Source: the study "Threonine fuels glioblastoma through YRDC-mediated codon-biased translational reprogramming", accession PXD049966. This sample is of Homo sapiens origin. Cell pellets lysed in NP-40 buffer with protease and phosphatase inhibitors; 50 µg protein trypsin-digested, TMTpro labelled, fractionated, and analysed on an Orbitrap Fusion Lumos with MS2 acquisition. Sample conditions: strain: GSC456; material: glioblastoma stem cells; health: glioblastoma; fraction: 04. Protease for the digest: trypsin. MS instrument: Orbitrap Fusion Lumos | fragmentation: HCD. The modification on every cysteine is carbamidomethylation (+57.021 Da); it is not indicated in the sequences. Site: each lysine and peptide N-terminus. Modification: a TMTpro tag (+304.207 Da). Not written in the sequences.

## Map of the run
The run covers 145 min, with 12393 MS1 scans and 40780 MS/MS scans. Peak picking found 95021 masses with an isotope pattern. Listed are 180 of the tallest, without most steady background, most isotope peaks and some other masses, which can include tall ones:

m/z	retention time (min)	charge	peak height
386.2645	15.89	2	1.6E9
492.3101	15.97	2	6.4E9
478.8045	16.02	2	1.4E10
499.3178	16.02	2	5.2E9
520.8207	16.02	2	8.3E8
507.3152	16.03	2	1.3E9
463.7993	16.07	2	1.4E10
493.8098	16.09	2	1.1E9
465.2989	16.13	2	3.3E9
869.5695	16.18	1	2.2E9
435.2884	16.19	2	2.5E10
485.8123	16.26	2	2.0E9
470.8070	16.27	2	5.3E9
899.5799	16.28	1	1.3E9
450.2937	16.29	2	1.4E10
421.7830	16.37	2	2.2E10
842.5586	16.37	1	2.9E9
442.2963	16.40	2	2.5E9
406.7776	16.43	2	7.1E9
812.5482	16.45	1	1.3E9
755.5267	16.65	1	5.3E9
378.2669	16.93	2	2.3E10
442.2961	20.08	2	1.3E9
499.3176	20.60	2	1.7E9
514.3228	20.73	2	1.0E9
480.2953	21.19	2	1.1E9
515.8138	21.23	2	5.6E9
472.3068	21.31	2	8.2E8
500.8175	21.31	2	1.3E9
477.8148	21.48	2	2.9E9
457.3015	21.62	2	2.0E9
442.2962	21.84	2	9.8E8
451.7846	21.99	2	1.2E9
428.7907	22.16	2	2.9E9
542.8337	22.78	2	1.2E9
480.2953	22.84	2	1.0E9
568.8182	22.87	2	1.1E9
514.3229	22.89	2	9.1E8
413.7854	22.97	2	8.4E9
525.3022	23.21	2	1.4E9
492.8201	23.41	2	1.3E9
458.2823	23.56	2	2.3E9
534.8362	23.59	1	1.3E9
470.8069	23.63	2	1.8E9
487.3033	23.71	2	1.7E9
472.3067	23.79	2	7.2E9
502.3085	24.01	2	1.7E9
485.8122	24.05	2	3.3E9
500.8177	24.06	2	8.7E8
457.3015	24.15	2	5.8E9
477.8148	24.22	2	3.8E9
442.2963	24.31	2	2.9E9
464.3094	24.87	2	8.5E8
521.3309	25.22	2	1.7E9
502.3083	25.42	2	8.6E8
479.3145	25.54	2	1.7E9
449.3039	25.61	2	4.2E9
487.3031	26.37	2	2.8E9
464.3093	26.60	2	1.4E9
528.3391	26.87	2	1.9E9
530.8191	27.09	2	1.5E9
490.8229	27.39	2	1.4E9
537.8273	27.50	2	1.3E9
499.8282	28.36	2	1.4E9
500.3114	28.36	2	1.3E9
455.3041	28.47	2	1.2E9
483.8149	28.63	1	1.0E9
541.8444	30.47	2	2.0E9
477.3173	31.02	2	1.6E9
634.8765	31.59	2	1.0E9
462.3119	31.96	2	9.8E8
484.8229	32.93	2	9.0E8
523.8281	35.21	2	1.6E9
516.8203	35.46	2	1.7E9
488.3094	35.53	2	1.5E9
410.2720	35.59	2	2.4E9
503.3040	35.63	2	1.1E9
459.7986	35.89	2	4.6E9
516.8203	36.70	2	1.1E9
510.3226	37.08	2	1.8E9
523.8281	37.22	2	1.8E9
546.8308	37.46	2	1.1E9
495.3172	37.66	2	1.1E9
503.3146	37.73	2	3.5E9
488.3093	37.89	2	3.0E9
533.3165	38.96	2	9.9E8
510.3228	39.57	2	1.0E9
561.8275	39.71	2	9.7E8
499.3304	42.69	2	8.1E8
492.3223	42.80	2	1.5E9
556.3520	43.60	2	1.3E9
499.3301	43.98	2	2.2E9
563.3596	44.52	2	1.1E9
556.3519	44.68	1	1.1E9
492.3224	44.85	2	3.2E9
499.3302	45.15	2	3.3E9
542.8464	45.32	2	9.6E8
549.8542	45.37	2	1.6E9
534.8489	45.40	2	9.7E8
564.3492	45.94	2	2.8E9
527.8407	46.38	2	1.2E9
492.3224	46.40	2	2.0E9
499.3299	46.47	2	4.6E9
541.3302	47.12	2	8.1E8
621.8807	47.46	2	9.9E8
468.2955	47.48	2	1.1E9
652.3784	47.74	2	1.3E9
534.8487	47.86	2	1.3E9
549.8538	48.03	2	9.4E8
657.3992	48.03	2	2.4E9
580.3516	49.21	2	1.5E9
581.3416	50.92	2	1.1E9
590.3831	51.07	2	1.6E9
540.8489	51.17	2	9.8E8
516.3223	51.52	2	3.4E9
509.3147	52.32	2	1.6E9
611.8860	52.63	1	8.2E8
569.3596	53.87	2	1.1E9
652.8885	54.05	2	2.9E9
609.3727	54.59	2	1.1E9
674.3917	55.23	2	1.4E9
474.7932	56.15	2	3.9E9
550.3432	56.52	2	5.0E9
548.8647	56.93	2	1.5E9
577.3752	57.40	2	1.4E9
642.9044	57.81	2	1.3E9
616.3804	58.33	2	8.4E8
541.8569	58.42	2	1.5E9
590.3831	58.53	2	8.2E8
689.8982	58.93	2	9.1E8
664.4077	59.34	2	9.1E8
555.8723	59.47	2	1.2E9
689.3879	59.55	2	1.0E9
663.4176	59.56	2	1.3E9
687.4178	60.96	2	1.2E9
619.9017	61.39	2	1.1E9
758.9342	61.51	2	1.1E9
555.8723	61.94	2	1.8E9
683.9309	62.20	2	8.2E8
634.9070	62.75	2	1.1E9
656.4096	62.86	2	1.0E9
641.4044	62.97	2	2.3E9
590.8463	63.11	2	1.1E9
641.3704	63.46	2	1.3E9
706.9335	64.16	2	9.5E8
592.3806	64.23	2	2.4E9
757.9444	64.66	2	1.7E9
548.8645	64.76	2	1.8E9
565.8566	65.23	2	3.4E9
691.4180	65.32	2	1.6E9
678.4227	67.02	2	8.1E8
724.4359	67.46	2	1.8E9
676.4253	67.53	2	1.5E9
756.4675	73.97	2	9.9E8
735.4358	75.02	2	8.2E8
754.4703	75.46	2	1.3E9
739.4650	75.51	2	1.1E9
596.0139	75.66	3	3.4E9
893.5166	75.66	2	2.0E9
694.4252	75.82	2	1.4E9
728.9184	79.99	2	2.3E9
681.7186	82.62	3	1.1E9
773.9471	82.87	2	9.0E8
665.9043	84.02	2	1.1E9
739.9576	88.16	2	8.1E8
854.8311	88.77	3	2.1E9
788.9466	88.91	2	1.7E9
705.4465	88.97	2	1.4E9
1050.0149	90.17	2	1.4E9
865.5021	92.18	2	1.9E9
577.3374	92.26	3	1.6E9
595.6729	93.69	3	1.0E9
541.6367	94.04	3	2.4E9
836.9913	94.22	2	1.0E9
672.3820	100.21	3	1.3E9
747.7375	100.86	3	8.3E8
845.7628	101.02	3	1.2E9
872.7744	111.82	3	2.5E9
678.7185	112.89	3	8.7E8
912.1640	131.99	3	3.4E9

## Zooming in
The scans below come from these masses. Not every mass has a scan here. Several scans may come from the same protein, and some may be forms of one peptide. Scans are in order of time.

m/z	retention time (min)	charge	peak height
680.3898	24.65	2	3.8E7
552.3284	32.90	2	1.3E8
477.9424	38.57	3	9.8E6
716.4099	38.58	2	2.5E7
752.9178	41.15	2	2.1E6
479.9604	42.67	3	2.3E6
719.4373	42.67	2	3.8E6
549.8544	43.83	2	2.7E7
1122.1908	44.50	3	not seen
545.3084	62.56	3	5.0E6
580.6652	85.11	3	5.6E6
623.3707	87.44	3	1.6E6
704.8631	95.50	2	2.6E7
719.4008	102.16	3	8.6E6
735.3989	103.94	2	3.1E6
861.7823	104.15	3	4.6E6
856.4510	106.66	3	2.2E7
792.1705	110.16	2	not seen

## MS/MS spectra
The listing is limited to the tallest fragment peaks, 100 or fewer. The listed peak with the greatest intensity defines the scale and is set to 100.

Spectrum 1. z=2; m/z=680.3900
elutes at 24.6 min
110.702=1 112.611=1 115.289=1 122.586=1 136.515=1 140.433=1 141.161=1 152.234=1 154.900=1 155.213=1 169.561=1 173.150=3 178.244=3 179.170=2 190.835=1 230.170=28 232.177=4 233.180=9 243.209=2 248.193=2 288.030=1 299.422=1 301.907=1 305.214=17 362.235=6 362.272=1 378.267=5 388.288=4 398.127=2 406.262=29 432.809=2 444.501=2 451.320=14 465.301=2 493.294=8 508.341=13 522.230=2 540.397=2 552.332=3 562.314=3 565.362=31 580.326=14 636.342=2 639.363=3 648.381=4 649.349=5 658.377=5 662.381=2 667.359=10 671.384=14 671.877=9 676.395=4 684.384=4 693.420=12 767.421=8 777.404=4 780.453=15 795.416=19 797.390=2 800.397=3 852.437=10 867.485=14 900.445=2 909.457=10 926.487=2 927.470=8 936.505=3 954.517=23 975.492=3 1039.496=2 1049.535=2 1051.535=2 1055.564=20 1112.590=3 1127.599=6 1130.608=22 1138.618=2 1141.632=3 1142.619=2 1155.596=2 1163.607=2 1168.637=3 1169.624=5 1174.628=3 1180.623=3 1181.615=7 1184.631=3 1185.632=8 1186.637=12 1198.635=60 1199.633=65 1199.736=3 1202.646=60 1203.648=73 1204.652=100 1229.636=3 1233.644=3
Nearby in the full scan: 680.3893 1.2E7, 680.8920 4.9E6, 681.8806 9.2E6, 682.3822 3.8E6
What it could be:
#1 TSSSQGGK	0.99
From: Succinate dehydrogenase assembly factor 4, mitochondrial (SDHAF4, Q5VUM1)
Peak annotations:
whole tag	305.214
a1	378.267
b1	406.262
y1	451.320
a2	465.301
b2	493.294
y2	508.341
a3	552.332
b3-H2O	562.314
y3	565.362
b3	580.326
a4	639.363
b4-H2O	649.349
b4	667.359
p-H2O^2	671.384
p-NH3^2	671.877
y4-NH3	676.395
y4	693.420
a5	767.421
b5-H2O	777.404
y5	780.453
b5	795.416
b6	852.437
y6	867.485
b7	909.457
y7-H2O	936.505
y7	954.517

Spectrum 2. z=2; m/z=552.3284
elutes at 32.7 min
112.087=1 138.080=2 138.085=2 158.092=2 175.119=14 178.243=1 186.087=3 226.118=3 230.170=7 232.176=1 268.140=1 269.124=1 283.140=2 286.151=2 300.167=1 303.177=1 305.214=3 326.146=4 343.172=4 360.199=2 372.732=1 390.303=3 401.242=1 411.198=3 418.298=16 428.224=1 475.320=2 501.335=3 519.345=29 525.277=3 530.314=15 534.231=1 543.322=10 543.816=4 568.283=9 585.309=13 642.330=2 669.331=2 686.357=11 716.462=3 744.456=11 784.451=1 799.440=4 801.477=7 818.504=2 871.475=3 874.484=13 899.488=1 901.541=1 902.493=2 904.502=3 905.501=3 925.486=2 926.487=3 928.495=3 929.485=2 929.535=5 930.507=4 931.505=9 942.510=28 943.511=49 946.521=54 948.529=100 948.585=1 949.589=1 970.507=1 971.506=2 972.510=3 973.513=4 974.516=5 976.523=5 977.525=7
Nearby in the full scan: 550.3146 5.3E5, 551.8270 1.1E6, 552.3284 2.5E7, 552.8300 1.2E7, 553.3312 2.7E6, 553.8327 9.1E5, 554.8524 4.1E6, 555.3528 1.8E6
What it could be:
#1 LTPQGQR	0.99
From: Small ribosomal subunit protein eS19 (RPS19, P39019)
Peak annotations:
imm(R-NH3)	112.087
y1-NH3	158.092
y1	175.119
int PQG	283.140
y2-NH3	286.151
y2	303.177
whole tag	305.214
y3-NH3	343.172
y3	360.199
a1	390.303
int PQGQ	411.198
b1	418.298
b2-H2O	501.335
b2	519.345
p-H2O^2	543.322
p-NH3^2	543.816
y5-NH3	568.283
y5	585.309
y6-NH3	669.331
y6	686.357
a4	716.462
b4	744.456
b5-NH3	784.451
b5	801.477
a6	901.541
b6	929.535

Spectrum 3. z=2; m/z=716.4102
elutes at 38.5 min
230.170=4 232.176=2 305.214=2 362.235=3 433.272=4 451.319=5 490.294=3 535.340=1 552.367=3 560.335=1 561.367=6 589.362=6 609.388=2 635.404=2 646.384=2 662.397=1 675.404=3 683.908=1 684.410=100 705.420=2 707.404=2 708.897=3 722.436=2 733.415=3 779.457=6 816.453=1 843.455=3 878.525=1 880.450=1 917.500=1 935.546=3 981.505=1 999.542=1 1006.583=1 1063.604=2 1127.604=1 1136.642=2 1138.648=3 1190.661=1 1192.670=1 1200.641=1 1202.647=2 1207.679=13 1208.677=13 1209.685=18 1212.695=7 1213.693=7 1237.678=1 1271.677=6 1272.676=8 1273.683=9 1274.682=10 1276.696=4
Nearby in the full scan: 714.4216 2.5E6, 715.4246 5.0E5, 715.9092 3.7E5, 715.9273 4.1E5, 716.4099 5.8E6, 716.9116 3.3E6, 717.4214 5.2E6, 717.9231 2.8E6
What it could be:
#1 GAGVGSM(ox)TK	0.90
From: Small ribosomal subunit protein eS19 (RPS19, P39019)
Peak annotations:
whole tag	305.214
b1	362.235
b2	433.272
y1	451.319
b3	490.294
y2-NH3	535.340
y2	552.367
a4	561.367
b4	589.362
y3-CH4SO	635.404
b5	646.384
p-CH4SO^2	684.410
a6	705.420
p-H2O^2	707.404
y4-CH4SO	722.436
b6	733.415
y5-CH4SO	779.457
b7-CH4SO	816.453
y5	843.455
y6-CH4SO	878.525
b7	880.450
b8-CH4SO	917.500
y7-CH4SO	935.546
b8	981.505
y7	999.542
y8-CH4SO	1006.583

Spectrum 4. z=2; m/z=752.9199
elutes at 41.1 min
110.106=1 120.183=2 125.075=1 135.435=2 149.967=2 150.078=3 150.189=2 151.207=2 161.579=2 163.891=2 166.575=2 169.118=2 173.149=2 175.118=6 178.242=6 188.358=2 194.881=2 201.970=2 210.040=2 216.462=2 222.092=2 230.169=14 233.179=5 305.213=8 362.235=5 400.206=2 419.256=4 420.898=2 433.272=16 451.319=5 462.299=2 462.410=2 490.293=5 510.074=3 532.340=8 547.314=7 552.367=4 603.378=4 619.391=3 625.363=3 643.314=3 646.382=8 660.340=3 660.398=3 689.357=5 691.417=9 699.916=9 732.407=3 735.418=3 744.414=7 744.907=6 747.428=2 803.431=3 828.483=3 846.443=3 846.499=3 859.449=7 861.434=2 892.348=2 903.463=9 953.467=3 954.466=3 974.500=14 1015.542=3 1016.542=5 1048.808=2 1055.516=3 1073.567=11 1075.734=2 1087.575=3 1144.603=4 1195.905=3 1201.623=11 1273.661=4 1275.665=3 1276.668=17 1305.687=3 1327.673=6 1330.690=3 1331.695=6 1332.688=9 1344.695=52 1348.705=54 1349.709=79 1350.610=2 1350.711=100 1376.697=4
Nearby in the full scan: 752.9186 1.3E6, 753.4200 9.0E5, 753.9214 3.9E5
What it could be:
#1 GGAGVGSM(diox)TK	0.40
From: Small ribosomal subunit protein eS19 (RPS19, P39019), if the peptide is right
Peak annotations:
whole tag	305.213
b1	362.235
b2	419.256
y1	451.319
a3	462.299
b3	490.293
b4	547.314
y2	552.367
b5	646.382
y5	859.449
b8	953.467
b8 13C	954.466
y7	1015.542

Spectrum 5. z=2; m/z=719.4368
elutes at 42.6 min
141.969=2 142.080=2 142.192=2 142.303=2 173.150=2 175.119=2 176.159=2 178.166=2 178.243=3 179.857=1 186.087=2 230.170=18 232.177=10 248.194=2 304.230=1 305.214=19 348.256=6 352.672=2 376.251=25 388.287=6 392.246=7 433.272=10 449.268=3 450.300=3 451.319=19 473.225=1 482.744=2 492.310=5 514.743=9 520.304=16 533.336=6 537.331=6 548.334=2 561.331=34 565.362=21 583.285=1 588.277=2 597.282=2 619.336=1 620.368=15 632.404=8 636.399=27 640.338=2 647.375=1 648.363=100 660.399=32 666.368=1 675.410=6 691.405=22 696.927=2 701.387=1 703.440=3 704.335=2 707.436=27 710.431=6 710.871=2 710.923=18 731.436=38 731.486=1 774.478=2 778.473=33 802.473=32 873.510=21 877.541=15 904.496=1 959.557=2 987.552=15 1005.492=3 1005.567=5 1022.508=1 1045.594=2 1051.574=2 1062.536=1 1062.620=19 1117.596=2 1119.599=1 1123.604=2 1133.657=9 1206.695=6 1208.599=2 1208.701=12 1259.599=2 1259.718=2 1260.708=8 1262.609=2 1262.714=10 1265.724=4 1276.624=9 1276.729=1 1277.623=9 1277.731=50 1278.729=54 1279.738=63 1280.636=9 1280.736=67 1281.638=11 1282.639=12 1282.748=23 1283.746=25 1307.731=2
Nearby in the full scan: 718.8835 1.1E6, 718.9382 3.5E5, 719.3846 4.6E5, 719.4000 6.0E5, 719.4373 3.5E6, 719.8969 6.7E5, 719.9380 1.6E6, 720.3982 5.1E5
What it could be:
#1 AGQVAAANK	0.99
From: Small ribosomal subunit protein eS19 (RPS19, P39019)
Peak annotations:
whole tag	305.214
a1	348.256
b1	376.251
b2	433.272
y1	451.319
a3	533.336
y2-NH3	548.334
b3	561.331
y2	565.362
a4	632.404
y3	636.399
b4	660.399
a5	703.440
y4	707.436
p-H2O^2	710.431
p-NH3^2	710.923
b5	731.436
a6	774.478
y5	778.473
b6	802.473
b7	873.510
y6	877.541
a8	959.557
b8	987.552
y8-NH3	1045.594
y8	1062.620

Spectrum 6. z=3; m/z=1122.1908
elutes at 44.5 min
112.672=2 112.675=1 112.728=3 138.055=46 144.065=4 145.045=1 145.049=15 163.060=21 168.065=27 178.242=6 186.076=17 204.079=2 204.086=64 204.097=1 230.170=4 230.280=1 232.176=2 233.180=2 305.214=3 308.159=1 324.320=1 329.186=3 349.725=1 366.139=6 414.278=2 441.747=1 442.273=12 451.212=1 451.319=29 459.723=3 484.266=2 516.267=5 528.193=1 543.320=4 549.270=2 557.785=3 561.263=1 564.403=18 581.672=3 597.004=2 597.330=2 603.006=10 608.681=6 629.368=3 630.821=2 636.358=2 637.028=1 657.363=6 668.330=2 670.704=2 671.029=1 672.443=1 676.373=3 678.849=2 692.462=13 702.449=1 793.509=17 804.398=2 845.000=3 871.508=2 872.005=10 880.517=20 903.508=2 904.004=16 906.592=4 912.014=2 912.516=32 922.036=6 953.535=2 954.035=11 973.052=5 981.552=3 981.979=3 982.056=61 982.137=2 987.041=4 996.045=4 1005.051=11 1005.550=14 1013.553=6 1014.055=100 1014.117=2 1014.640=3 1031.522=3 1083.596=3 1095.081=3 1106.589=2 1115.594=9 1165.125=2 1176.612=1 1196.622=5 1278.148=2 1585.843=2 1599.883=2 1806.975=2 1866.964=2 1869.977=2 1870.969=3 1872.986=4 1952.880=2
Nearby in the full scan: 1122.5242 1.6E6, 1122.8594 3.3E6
What it could be:
#1 HTNM(ox)N(HexNAc2Hex7)LTQLK	0.90
From: Serum paraoxonase/arylesterase 2 (PON2, Q15165)
Peak annotations:
oxonium HexNAc fragment	138.055
oxonium HexNAc fragment	144.065
oxonium HexNAc-2H2O	168.065
oxonium HexNAc-H2O	186.076
oxonium HexNAc	204.086
whole tag	305.214
b3^2	329.186
oxonium HexHexNAc	366.139
a1	414.278
b1	442.273
b5-NH3^2	451.212
y1	451.319
b5^2	459.723
b6^2	516.267
oxonium Hex2HexNAc	528.193
b2	543.320
b7-H2O^2	557.785
y2	564.403
Y0^3	608.681
a3	629.368
b8^2	630.821
b3	657.363
Y1^3	676.373
b9-NH3^2	678.849
y3	692.462
y4	793.509
b4	804.398
y5	906.592
Y0^2	912.516
Y1^2	1014.055
b6	1031.522
Y2^2	1115.594
Y3^2	1196.622

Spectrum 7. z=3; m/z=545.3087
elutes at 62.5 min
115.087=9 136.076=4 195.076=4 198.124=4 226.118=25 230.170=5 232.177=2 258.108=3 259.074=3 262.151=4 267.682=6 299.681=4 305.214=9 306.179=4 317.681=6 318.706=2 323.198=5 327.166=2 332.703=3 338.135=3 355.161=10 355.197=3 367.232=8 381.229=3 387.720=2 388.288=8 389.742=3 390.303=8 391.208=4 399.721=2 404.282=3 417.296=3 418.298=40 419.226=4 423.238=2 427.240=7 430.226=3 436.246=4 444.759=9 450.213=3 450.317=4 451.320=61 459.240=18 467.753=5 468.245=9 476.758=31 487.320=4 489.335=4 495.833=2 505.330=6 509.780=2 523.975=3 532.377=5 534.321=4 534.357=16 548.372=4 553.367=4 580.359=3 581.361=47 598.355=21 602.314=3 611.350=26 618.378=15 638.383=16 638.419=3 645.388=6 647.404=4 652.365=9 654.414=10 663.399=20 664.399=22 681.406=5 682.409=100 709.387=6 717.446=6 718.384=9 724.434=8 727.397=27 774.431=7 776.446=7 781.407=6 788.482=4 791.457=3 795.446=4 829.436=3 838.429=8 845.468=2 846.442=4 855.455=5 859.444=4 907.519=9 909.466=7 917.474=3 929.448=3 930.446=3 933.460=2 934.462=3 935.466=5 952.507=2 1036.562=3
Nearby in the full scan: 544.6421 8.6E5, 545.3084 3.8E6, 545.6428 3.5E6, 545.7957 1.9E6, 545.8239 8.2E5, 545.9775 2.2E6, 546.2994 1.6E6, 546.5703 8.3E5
What it could be:
#1 LYTPQEM(ox)K	0.99
From: RuvB-like 1 (RUVBL1, Q9Y265)
Peak annotations:
imm(Y)	136.076
int PQ-CO	198.124
int PQ	226.118
int QE	258.108
y2-CH4SO^2	267.682
y2^2	299.681
whole tag	305.214
int TPQ	327.166
int PQE	355.161
y3-H2O^2	355.197
a1	390.303
b1	418.298
y4-H2O^2	419.226
y5-CH4SO^2	444.759
y1	451.320
y5-H2O^2	467.753
y5-NH3^2	468.245
y5^2	476.758
p-CH4SO^3	523.975
y2-CH4SO	534.357
a2	553.367
b2	581.361
y2	598.355
a3	654.414
y3-CH4SO	663.399
b3-H2O	664.399
b3	682.409
y3-H2O	709.387
y3	727.397
y4-CH4SO	791.457
y4-NH3	838.429
y4	855.455
b5	907.519
y5	952.507
b6	1036.562

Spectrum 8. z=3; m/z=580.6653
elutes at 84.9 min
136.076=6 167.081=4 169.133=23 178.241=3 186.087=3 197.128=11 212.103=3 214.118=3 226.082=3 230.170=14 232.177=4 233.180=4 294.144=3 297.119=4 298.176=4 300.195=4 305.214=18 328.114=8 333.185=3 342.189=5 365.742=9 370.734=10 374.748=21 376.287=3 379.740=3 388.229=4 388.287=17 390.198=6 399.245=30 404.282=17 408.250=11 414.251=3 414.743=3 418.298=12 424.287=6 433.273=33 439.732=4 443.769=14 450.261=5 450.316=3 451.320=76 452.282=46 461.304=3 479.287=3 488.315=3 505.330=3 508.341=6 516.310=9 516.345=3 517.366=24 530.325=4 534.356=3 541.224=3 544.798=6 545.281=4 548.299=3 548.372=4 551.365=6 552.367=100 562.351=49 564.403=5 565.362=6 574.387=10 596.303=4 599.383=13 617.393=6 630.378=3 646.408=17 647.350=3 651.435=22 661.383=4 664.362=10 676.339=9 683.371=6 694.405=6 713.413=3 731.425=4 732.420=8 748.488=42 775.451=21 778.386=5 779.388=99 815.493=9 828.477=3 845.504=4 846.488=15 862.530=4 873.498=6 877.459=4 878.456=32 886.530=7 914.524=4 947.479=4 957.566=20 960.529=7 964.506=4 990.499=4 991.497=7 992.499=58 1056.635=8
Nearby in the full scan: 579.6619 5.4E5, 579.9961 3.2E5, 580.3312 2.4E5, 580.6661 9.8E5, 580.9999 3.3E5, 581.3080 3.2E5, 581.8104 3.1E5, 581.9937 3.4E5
What it could be:
#1 FPDDVNPVTK	0.99
From: Succinate dehydrogenase assembly factor 4, mitochondrial (SDHAF4, Q5VUM1)
Peak annotations:
int PV-CO	169.133
int PV	197.128
int NP	212.103
int VN	214.118
int PVT	298.176
whole tag	305.214
int PDD	328.114
y4-H2O^2	365.742
y4^2	374.748
a1	424.287
y1	451.320
b1	452.282
y2-H2O	534.356
int PDDVN	541.224
y2	552.367
y3	651.435
b3	664.362
y4	748.488
b4	779.388
y5-NH3	845.504
y5	862.530
b5	878.456
a6	964.506
b6	992.499

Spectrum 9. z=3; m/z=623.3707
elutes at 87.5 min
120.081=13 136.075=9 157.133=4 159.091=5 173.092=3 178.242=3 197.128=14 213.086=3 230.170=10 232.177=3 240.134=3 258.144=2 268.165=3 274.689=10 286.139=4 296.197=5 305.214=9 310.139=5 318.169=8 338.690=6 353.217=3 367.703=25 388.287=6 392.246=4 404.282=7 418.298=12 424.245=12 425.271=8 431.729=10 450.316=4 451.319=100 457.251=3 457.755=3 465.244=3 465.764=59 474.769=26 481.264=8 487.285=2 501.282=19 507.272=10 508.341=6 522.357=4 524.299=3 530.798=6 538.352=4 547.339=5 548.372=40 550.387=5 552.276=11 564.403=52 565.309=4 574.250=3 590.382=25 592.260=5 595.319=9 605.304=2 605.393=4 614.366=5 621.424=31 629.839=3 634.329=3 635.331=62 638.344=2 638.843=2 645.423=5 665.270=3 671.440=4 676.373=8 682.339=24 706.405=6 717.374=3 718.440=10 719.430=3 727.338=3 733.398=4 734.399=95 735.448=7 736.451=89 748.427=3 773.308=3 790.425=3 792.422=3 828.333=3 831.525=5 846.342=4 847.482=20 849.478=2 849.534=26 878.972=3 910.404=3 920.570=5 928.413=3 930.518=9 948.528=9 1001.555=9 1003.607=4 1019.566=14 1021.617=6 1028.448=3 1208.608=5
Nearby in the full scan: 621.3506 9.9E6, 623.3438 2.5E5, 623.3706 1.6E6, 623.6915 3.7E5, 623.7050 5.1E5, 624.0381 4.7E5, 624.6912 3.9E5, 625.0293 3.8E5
What it could be: no reliable match

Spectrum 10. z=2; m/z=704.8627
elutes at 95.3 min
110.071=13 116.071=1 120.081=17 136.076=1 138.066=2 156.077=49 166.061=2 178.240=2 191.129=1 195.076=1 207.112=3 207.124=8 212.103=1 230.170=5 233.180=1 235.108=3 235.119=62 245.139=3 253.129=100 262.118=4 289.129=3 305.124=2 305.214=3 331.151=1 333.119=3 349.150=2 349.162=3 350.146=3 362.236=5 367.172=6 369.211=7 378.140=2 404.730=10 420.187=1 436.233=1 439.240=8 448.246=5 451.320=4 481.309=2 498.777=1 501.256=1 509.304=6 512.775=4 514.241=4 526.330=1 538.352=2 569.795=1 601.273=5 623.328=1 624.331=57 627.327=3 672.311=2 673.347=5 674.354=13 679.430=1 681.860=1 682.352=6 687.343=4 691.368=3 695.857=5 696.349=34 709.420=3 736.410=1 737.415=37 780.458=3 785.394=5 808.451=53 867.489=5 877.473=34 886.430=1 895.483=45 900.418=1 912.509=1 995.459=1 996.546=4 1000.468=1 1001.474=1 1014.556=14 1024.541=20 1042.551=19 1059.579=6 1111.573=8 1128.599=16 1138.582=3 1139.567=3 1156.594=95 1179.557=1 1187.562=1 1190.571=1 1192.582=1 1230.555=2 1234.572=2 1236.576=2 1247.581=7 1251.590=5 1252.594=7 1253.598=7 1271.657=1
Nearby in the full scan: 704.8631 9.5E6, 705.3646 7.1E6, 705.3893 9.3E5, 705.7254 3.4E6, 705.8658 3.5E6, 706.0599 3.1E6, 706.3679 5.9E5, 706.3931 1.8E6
What it could be:
#1 GFDLASFNPH	0.99
From: Serum paraoxonase/arylesterase 2 (PON2, Q15165)
Peak annotations:
imm(H)	110.071
imm(F)	120.081
y1-H2O	138.066
y1	156.077
int SF-CO	207.112
int NP	212.103
int SF	235.108
y2-H2O	235.119
y2	253.129
int FN	262.118
whole tag	305.214
int SFN	349.150
y3-H2O	349.162
y3-NH3	350.146
b1	362.236
y3	367.172
int ASFN	420.187
a2	481.309
b2	509.304
y4	514.241
y5	601.273
b3	624.331
y6	672.311
p-H2O^2	695.857
p-NH3^2	696.349
a4	709.420
b4	737.415
a5	780.458
y7	785.394
b5	808.451
a6	867.489
b6-H2O	877.473
b6	895.483
y8	900.418
a7	1014.556
b7-H2O	1024.541
b7	1042.551
a8	1128.599
b8-H2O	1138.582
b8-NH3	1139.567
b8	1156.594

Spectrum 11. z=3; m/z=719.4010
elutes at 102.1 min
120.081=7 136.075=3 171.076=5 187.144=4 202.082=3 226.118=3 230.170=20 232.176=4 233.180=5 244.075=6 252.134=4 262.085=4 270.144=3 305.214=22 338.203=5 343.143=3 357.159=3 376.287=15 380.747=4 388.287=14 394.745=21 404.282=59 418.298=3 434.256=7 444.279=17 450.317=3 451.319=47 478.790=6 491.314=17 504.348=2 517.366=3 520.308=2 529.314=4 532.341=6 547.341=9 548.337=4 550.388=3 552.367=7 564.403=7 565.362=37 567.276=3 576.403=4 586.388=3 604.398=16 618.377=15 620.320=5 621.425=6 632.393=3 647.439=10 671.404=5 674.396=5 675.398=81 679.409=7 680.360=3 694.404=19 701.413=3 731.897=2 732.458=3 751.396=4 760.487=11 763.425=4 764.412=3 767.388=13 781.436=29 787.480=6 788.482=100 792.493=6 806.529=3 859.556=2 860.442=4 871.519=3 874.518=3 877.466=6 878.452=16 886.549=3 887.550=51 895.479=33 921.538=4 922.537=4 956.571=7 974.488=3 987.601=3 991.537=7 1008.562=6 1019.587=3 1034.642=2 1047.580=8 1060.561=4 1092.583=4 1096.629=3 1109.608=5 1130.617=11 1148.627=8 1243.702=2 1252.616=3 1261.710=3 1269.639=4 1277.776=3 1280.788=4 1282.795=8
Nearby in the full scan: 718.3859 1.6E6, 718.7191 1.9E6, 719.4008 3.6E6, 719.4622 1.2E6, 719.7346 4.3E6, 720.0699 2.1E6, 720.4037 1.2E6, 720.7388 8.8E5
What it could be:
#1 ELAGIVCTLNSENK	0.99
From: THUMP domain-containing protein 1 (THUMPD1, Q9NXG2)
Peak annotations:
int NS	202.082
int CT-H2O	244.075
int CT	262.085
whole tag	305.214
b1	434.256
y1	451.319
b2	547.341
y2-NH3	548.337
y2	565.362
b3	618.377
b4	675.398
y3	694.404
a5	760.487
y4-H2O	763.425
y4-NH3	764.412
y4	781.436
b5	788.482
a6	859.556
y5-H2O	877.466
y5-NH3	878.452
b6	887.550
y5	895.479
y6-NH3	991.537
y6	1008.562
a7	1019.587
b7	1047.580
y7-NH3	1092.583
y7	1109.608
b8-H2O	1130.617
b8	1148.627
b9-H2O	1243.702
y8-NH3	1252.616
b9	1261.710
y8	1269.639

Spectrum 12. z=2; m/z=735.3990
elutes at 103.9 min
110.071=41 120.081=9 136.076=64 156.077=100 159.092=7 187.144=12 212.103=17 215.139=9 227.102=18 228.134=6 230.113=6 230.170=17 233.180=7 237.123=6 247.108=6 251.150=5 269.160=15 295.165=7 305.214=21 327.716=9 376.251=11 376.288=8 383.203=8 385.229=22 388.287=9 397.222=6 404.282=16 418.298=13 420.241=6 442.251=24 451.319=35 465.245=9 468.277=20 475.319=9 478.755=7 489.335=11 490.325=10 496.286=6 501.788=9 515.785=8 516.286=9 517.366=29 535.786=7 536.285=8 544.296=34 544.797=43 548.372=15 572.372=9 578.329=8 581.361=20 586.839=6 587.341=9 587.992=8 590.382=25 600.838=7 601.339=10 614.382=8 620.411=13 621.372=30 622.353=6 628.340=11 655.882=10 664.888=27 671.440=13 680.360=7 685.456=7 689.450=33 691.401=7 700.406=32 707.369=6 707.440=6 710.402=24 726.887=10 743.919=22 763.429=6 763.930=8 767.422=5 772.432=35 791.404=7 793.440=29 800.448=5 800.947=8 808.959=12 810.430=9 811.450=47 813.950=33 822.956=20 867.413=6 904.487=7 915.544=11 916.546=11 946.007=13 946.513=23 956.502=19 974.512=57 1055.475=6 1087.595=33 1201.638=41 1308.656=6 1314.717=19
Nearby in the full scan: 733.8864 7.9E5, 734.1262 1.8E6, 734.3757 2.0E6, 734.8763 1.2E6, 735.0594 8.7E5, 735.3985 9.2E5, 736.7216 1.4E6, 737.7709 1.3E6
What it could be:
#1 YLETYLNLH	0.99
From: Serum paraoxonase/arylesterase 2 (PON2, Q15165)
Peak annotations:
imm(H)	110.071
imm(Y)	136.076
y1	156.077
y2-H2O	251.150
y2	269.160
whole tag	305.214
y3	383.203
b1	468.277
y4	496.286
b2	581.361
b3	710.402
p-NH3^2	726.887
b4-H2O	793.440
b4	811.450
a5	946.513
b5-H2O	956.502
b5	974.512
b6	1087.595
b7	1201.638
b8	1314.717

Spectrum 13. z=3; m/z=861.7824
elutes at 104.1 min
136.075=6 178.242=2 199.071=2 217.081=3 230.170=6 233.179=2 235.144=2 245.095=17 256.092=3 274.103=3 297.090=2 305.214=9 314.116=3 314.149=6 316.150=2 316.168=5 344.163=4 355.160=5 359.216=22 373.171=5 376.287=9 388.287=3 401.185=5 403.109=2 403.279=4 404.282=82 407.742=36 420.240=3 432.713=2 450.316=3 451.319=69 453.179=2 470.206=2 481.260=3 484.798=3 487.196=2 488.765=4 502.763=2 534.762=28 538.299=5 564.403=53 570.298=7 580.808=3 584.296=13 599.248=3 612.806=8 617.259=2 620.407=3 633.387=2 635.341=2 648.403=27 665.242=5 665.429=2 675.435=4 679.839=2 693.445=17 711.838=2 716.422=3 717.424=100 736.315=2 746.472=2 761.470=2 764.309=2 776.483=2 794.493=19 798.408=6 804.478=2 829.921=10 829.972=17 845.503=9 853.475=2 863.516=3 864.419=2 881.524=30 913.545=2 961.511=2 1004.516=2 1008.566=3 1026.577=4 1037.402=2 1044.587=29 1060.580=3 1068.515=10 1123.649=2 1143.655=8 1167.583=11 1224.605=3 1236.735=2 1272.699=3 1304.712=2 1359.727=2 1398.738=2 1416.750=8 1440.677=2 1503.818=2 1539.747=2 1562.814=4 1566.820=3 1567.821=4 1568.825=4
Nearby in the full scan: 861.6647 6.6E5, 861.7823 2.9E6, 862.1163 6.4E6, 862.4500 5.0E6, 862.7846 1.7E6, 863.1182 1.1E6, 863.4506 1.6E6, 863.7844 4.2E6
What it could be:
#1 VPFCPM(diox)VGSEVYSTEIK	0.90
From: RuvB-like 1 (RUVBL1, Q9Y265)
Peak annotations:
imm(Y)	136.075
int SE-H2O	199.071
int SE	217.081
int GSE-H2O	256.092
int GSE	274.103
whole tag	305.214
int SEV	316.150
int VGSE	373.171
a1	376.287
b1	404.282
y1	451.319
y2	564.403
a3	620.407
b3	648.403
int PFCPM(diox)	665.242
y3-H2O	675.435
y3	693.445
int PFCPM(diox)V	764.309
y4-H2O	776.483
y4	794.493
y5-H2O	863.516
y5	881.524
y6-H2O	1026.577
y6	1044.587
b6	1068.515
y7	1143.655
b7	1167.583
b8	1224.605
y8	1272.699
y9	1359.727
y10-H2O	1398.738
y10	1416.750
b10	1440.677
b11	1539.747

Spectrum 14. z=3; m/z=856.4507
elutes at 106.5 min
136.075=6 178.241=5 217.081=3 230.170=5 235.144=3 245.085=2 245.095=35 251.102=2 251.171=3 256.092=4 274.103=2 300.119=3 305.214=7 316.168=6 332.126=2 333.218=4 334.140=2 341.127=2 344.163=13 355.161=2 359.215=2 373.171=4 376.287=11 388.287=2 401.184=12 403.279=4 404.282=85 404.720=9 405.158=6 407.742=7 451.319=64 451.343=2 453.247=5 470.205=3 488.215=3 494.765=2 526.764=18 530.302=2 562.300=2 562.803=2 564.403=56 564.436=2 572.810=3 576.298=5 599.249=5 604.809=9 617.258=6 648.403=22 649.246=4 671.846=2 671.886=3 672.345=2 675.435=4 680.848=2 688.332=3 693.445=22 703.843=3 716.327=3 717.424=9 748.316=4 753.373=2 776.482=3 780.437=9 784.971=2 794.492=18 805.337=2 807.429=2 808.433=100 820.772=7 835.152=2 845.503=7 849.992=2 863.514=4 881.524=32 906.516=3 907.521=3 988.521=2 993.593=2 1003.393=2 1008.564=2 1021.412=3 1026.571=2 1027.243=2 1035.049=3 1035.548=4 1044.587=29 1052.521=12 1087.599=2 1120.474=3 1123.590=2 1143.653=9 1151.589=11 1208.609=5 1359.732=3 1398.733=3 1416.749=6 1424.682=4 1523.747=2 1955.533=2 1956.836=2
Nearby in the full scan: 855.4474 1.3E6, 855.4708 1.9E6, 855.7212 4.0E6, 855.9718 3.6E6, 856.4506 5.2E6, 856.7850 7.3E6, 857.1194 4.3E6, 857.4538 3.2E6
Relative to scan 13, this peptide measures about 16.00 Da lighter. Recurring here: that scan's y2, y3, y4, y5, y6, y7, y9 and y10. Moved by the same mass: scan 13's b6 to 1052.521, b7 to 1151.589, b8 to 1208.609, b10 to 1424.682, b11 to 1523.747.
What it could be:
#1 VPFCPM(ox)VGSEVYSTEIK	0.99
From: RuvB-like 1 (RUVBL1, Q9Y265)
Peak annotations:
imm(Y)	136.075
int SE	217.081
int PM(ox)	245.095
int YS	251.102
int GSE-H2O	256.092
int GSE	274.103
whole tag	305.214
int PM(ox)V	344.163
int VGSE	373.171
a1	376.287
int PM(ox)VG	401.184
b1	404.282
int PFC	405.158
y1	451.319
int PM(ox)VGS	488.215
y2	564.403
int PM(ox)VGSE	617.258
b3	648.403
int PFCPM(ox)	649.246
y3-H2O	675.435
y3	693.445
int PFCPM(ox)V	748.316
y4-H2O	776.482
a4	780.437
y4	794.492
b4	808.433
y5-H2O	863.514
y5	881.524
b6-CH4SO	988.521
y6-H2O	1026.571
y6	1044.587
b6	1052.521
a7	1123.590
y7	1143.653
b7	1151.589
b8	1208.609
y9	1359.732
y10-H2O	1398.733
y10	1416.749
b10	1424.682
b11	1523.747

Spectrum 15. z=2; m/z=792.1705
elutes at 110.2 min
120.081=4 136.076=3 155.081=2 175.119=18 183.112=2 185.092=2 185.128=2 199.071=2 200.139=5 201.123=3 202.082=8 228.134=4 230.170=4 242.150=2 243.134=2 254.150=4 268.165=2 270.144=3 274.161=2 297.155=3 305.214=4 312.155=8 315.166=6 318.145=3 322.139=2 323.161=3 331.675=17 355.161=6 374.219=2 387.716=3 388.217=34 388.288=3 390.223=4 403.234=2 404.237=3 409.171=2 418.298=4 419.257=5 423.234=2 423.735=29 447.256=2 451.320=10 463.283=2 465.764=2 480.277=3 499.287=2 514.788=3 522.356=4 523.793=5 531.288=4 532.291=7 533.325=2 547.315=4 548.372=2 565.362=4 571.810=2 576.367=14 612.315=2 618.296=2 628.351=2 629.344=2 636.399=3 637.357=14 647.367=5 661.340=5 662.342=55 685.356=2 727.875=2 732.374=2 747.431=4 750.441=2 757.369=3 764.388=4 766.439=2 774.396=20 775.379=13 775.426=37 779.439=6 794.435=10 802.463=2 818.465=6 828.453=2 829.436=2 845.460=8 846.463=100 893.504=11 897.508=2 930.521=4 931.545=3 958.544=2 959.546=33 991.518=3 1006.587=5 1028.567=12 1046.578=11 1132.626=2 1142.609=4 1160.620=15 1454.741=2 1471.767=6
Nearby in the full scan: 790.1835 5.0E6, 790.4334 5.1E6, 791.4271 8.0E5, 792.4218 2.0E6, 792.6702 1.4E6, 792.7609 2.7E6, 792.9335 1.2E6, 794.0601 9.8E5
What it could be: unknown

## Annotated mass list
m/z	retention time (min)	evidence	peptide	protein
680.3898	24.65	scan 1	TSSSQGGK	SDHAF4
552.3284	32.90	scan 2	LTPQGQR	RPS19
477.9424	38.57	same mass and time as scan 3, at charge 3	GAGVGSM(ox)TK	RPS19
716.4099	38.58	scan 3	GAGVGSM(ox)TK	RPS19
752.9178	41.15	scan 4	GGAGVGSM(diox)TK (only a guess)	RPS19, if the peptide is right
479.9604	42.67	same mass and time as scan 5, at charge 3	AGQVAAANK	RPS19
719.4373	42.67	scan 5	AGQVAAANK	RPS19
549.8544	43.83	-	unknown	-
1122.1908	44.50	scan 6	HTNM(ox)N(HexNAc2Hex7)LTQLK	PON2
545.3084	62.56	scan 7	LYTPQEM(ox)K	RUVBL1
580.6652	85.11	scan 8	FPDDVNPVTK	SDHAF4
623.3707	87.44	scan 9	unknown	-
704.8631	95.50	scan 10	GFDLASFNPH	PON2
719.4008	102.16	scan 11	ELAGIVCTLNSENK	THUMPD1
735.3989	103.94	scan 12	YLETYLNLH	PON2
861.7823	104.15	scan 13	VPFCPM(diox)VGSEVYSTEIK	RUVBL1
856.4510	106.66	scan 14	VPFCPM(ox)VGSEVYSTEIK	RUVBL1
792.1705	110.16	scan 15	unknown	-

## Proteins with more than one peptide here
- Scans 1 and 8: 2 peptides of Succinate dehydrogenase assembly factor 4, mitochondrial (SDHAF4, Q5VUM1). These scans cover residues 33-40 and 74-83 of its 108 residues.
- Scans 2, 3 and 5: 3 peptides of Small ribosomal subunit protein eS19 (RPS19, P39019). These scans cover residues 69-77, 123-129 and 135-143 of its 145 residues. Scan 4 may belong here too.
- Scans 6, 10 and 12: 3 peptides of Serum paraoxonase/arylesterase 2 (PON2, Q15165). These scans cover residues 105-114, 192-200 and 250-259 of its 354 residues.
- Scans 7, 13 and 14: 2 peptides of RuvB-like 1 (RUVBL1, Q9Y265). These scans cover residues 91-107 and 365-372 of its 456 residues.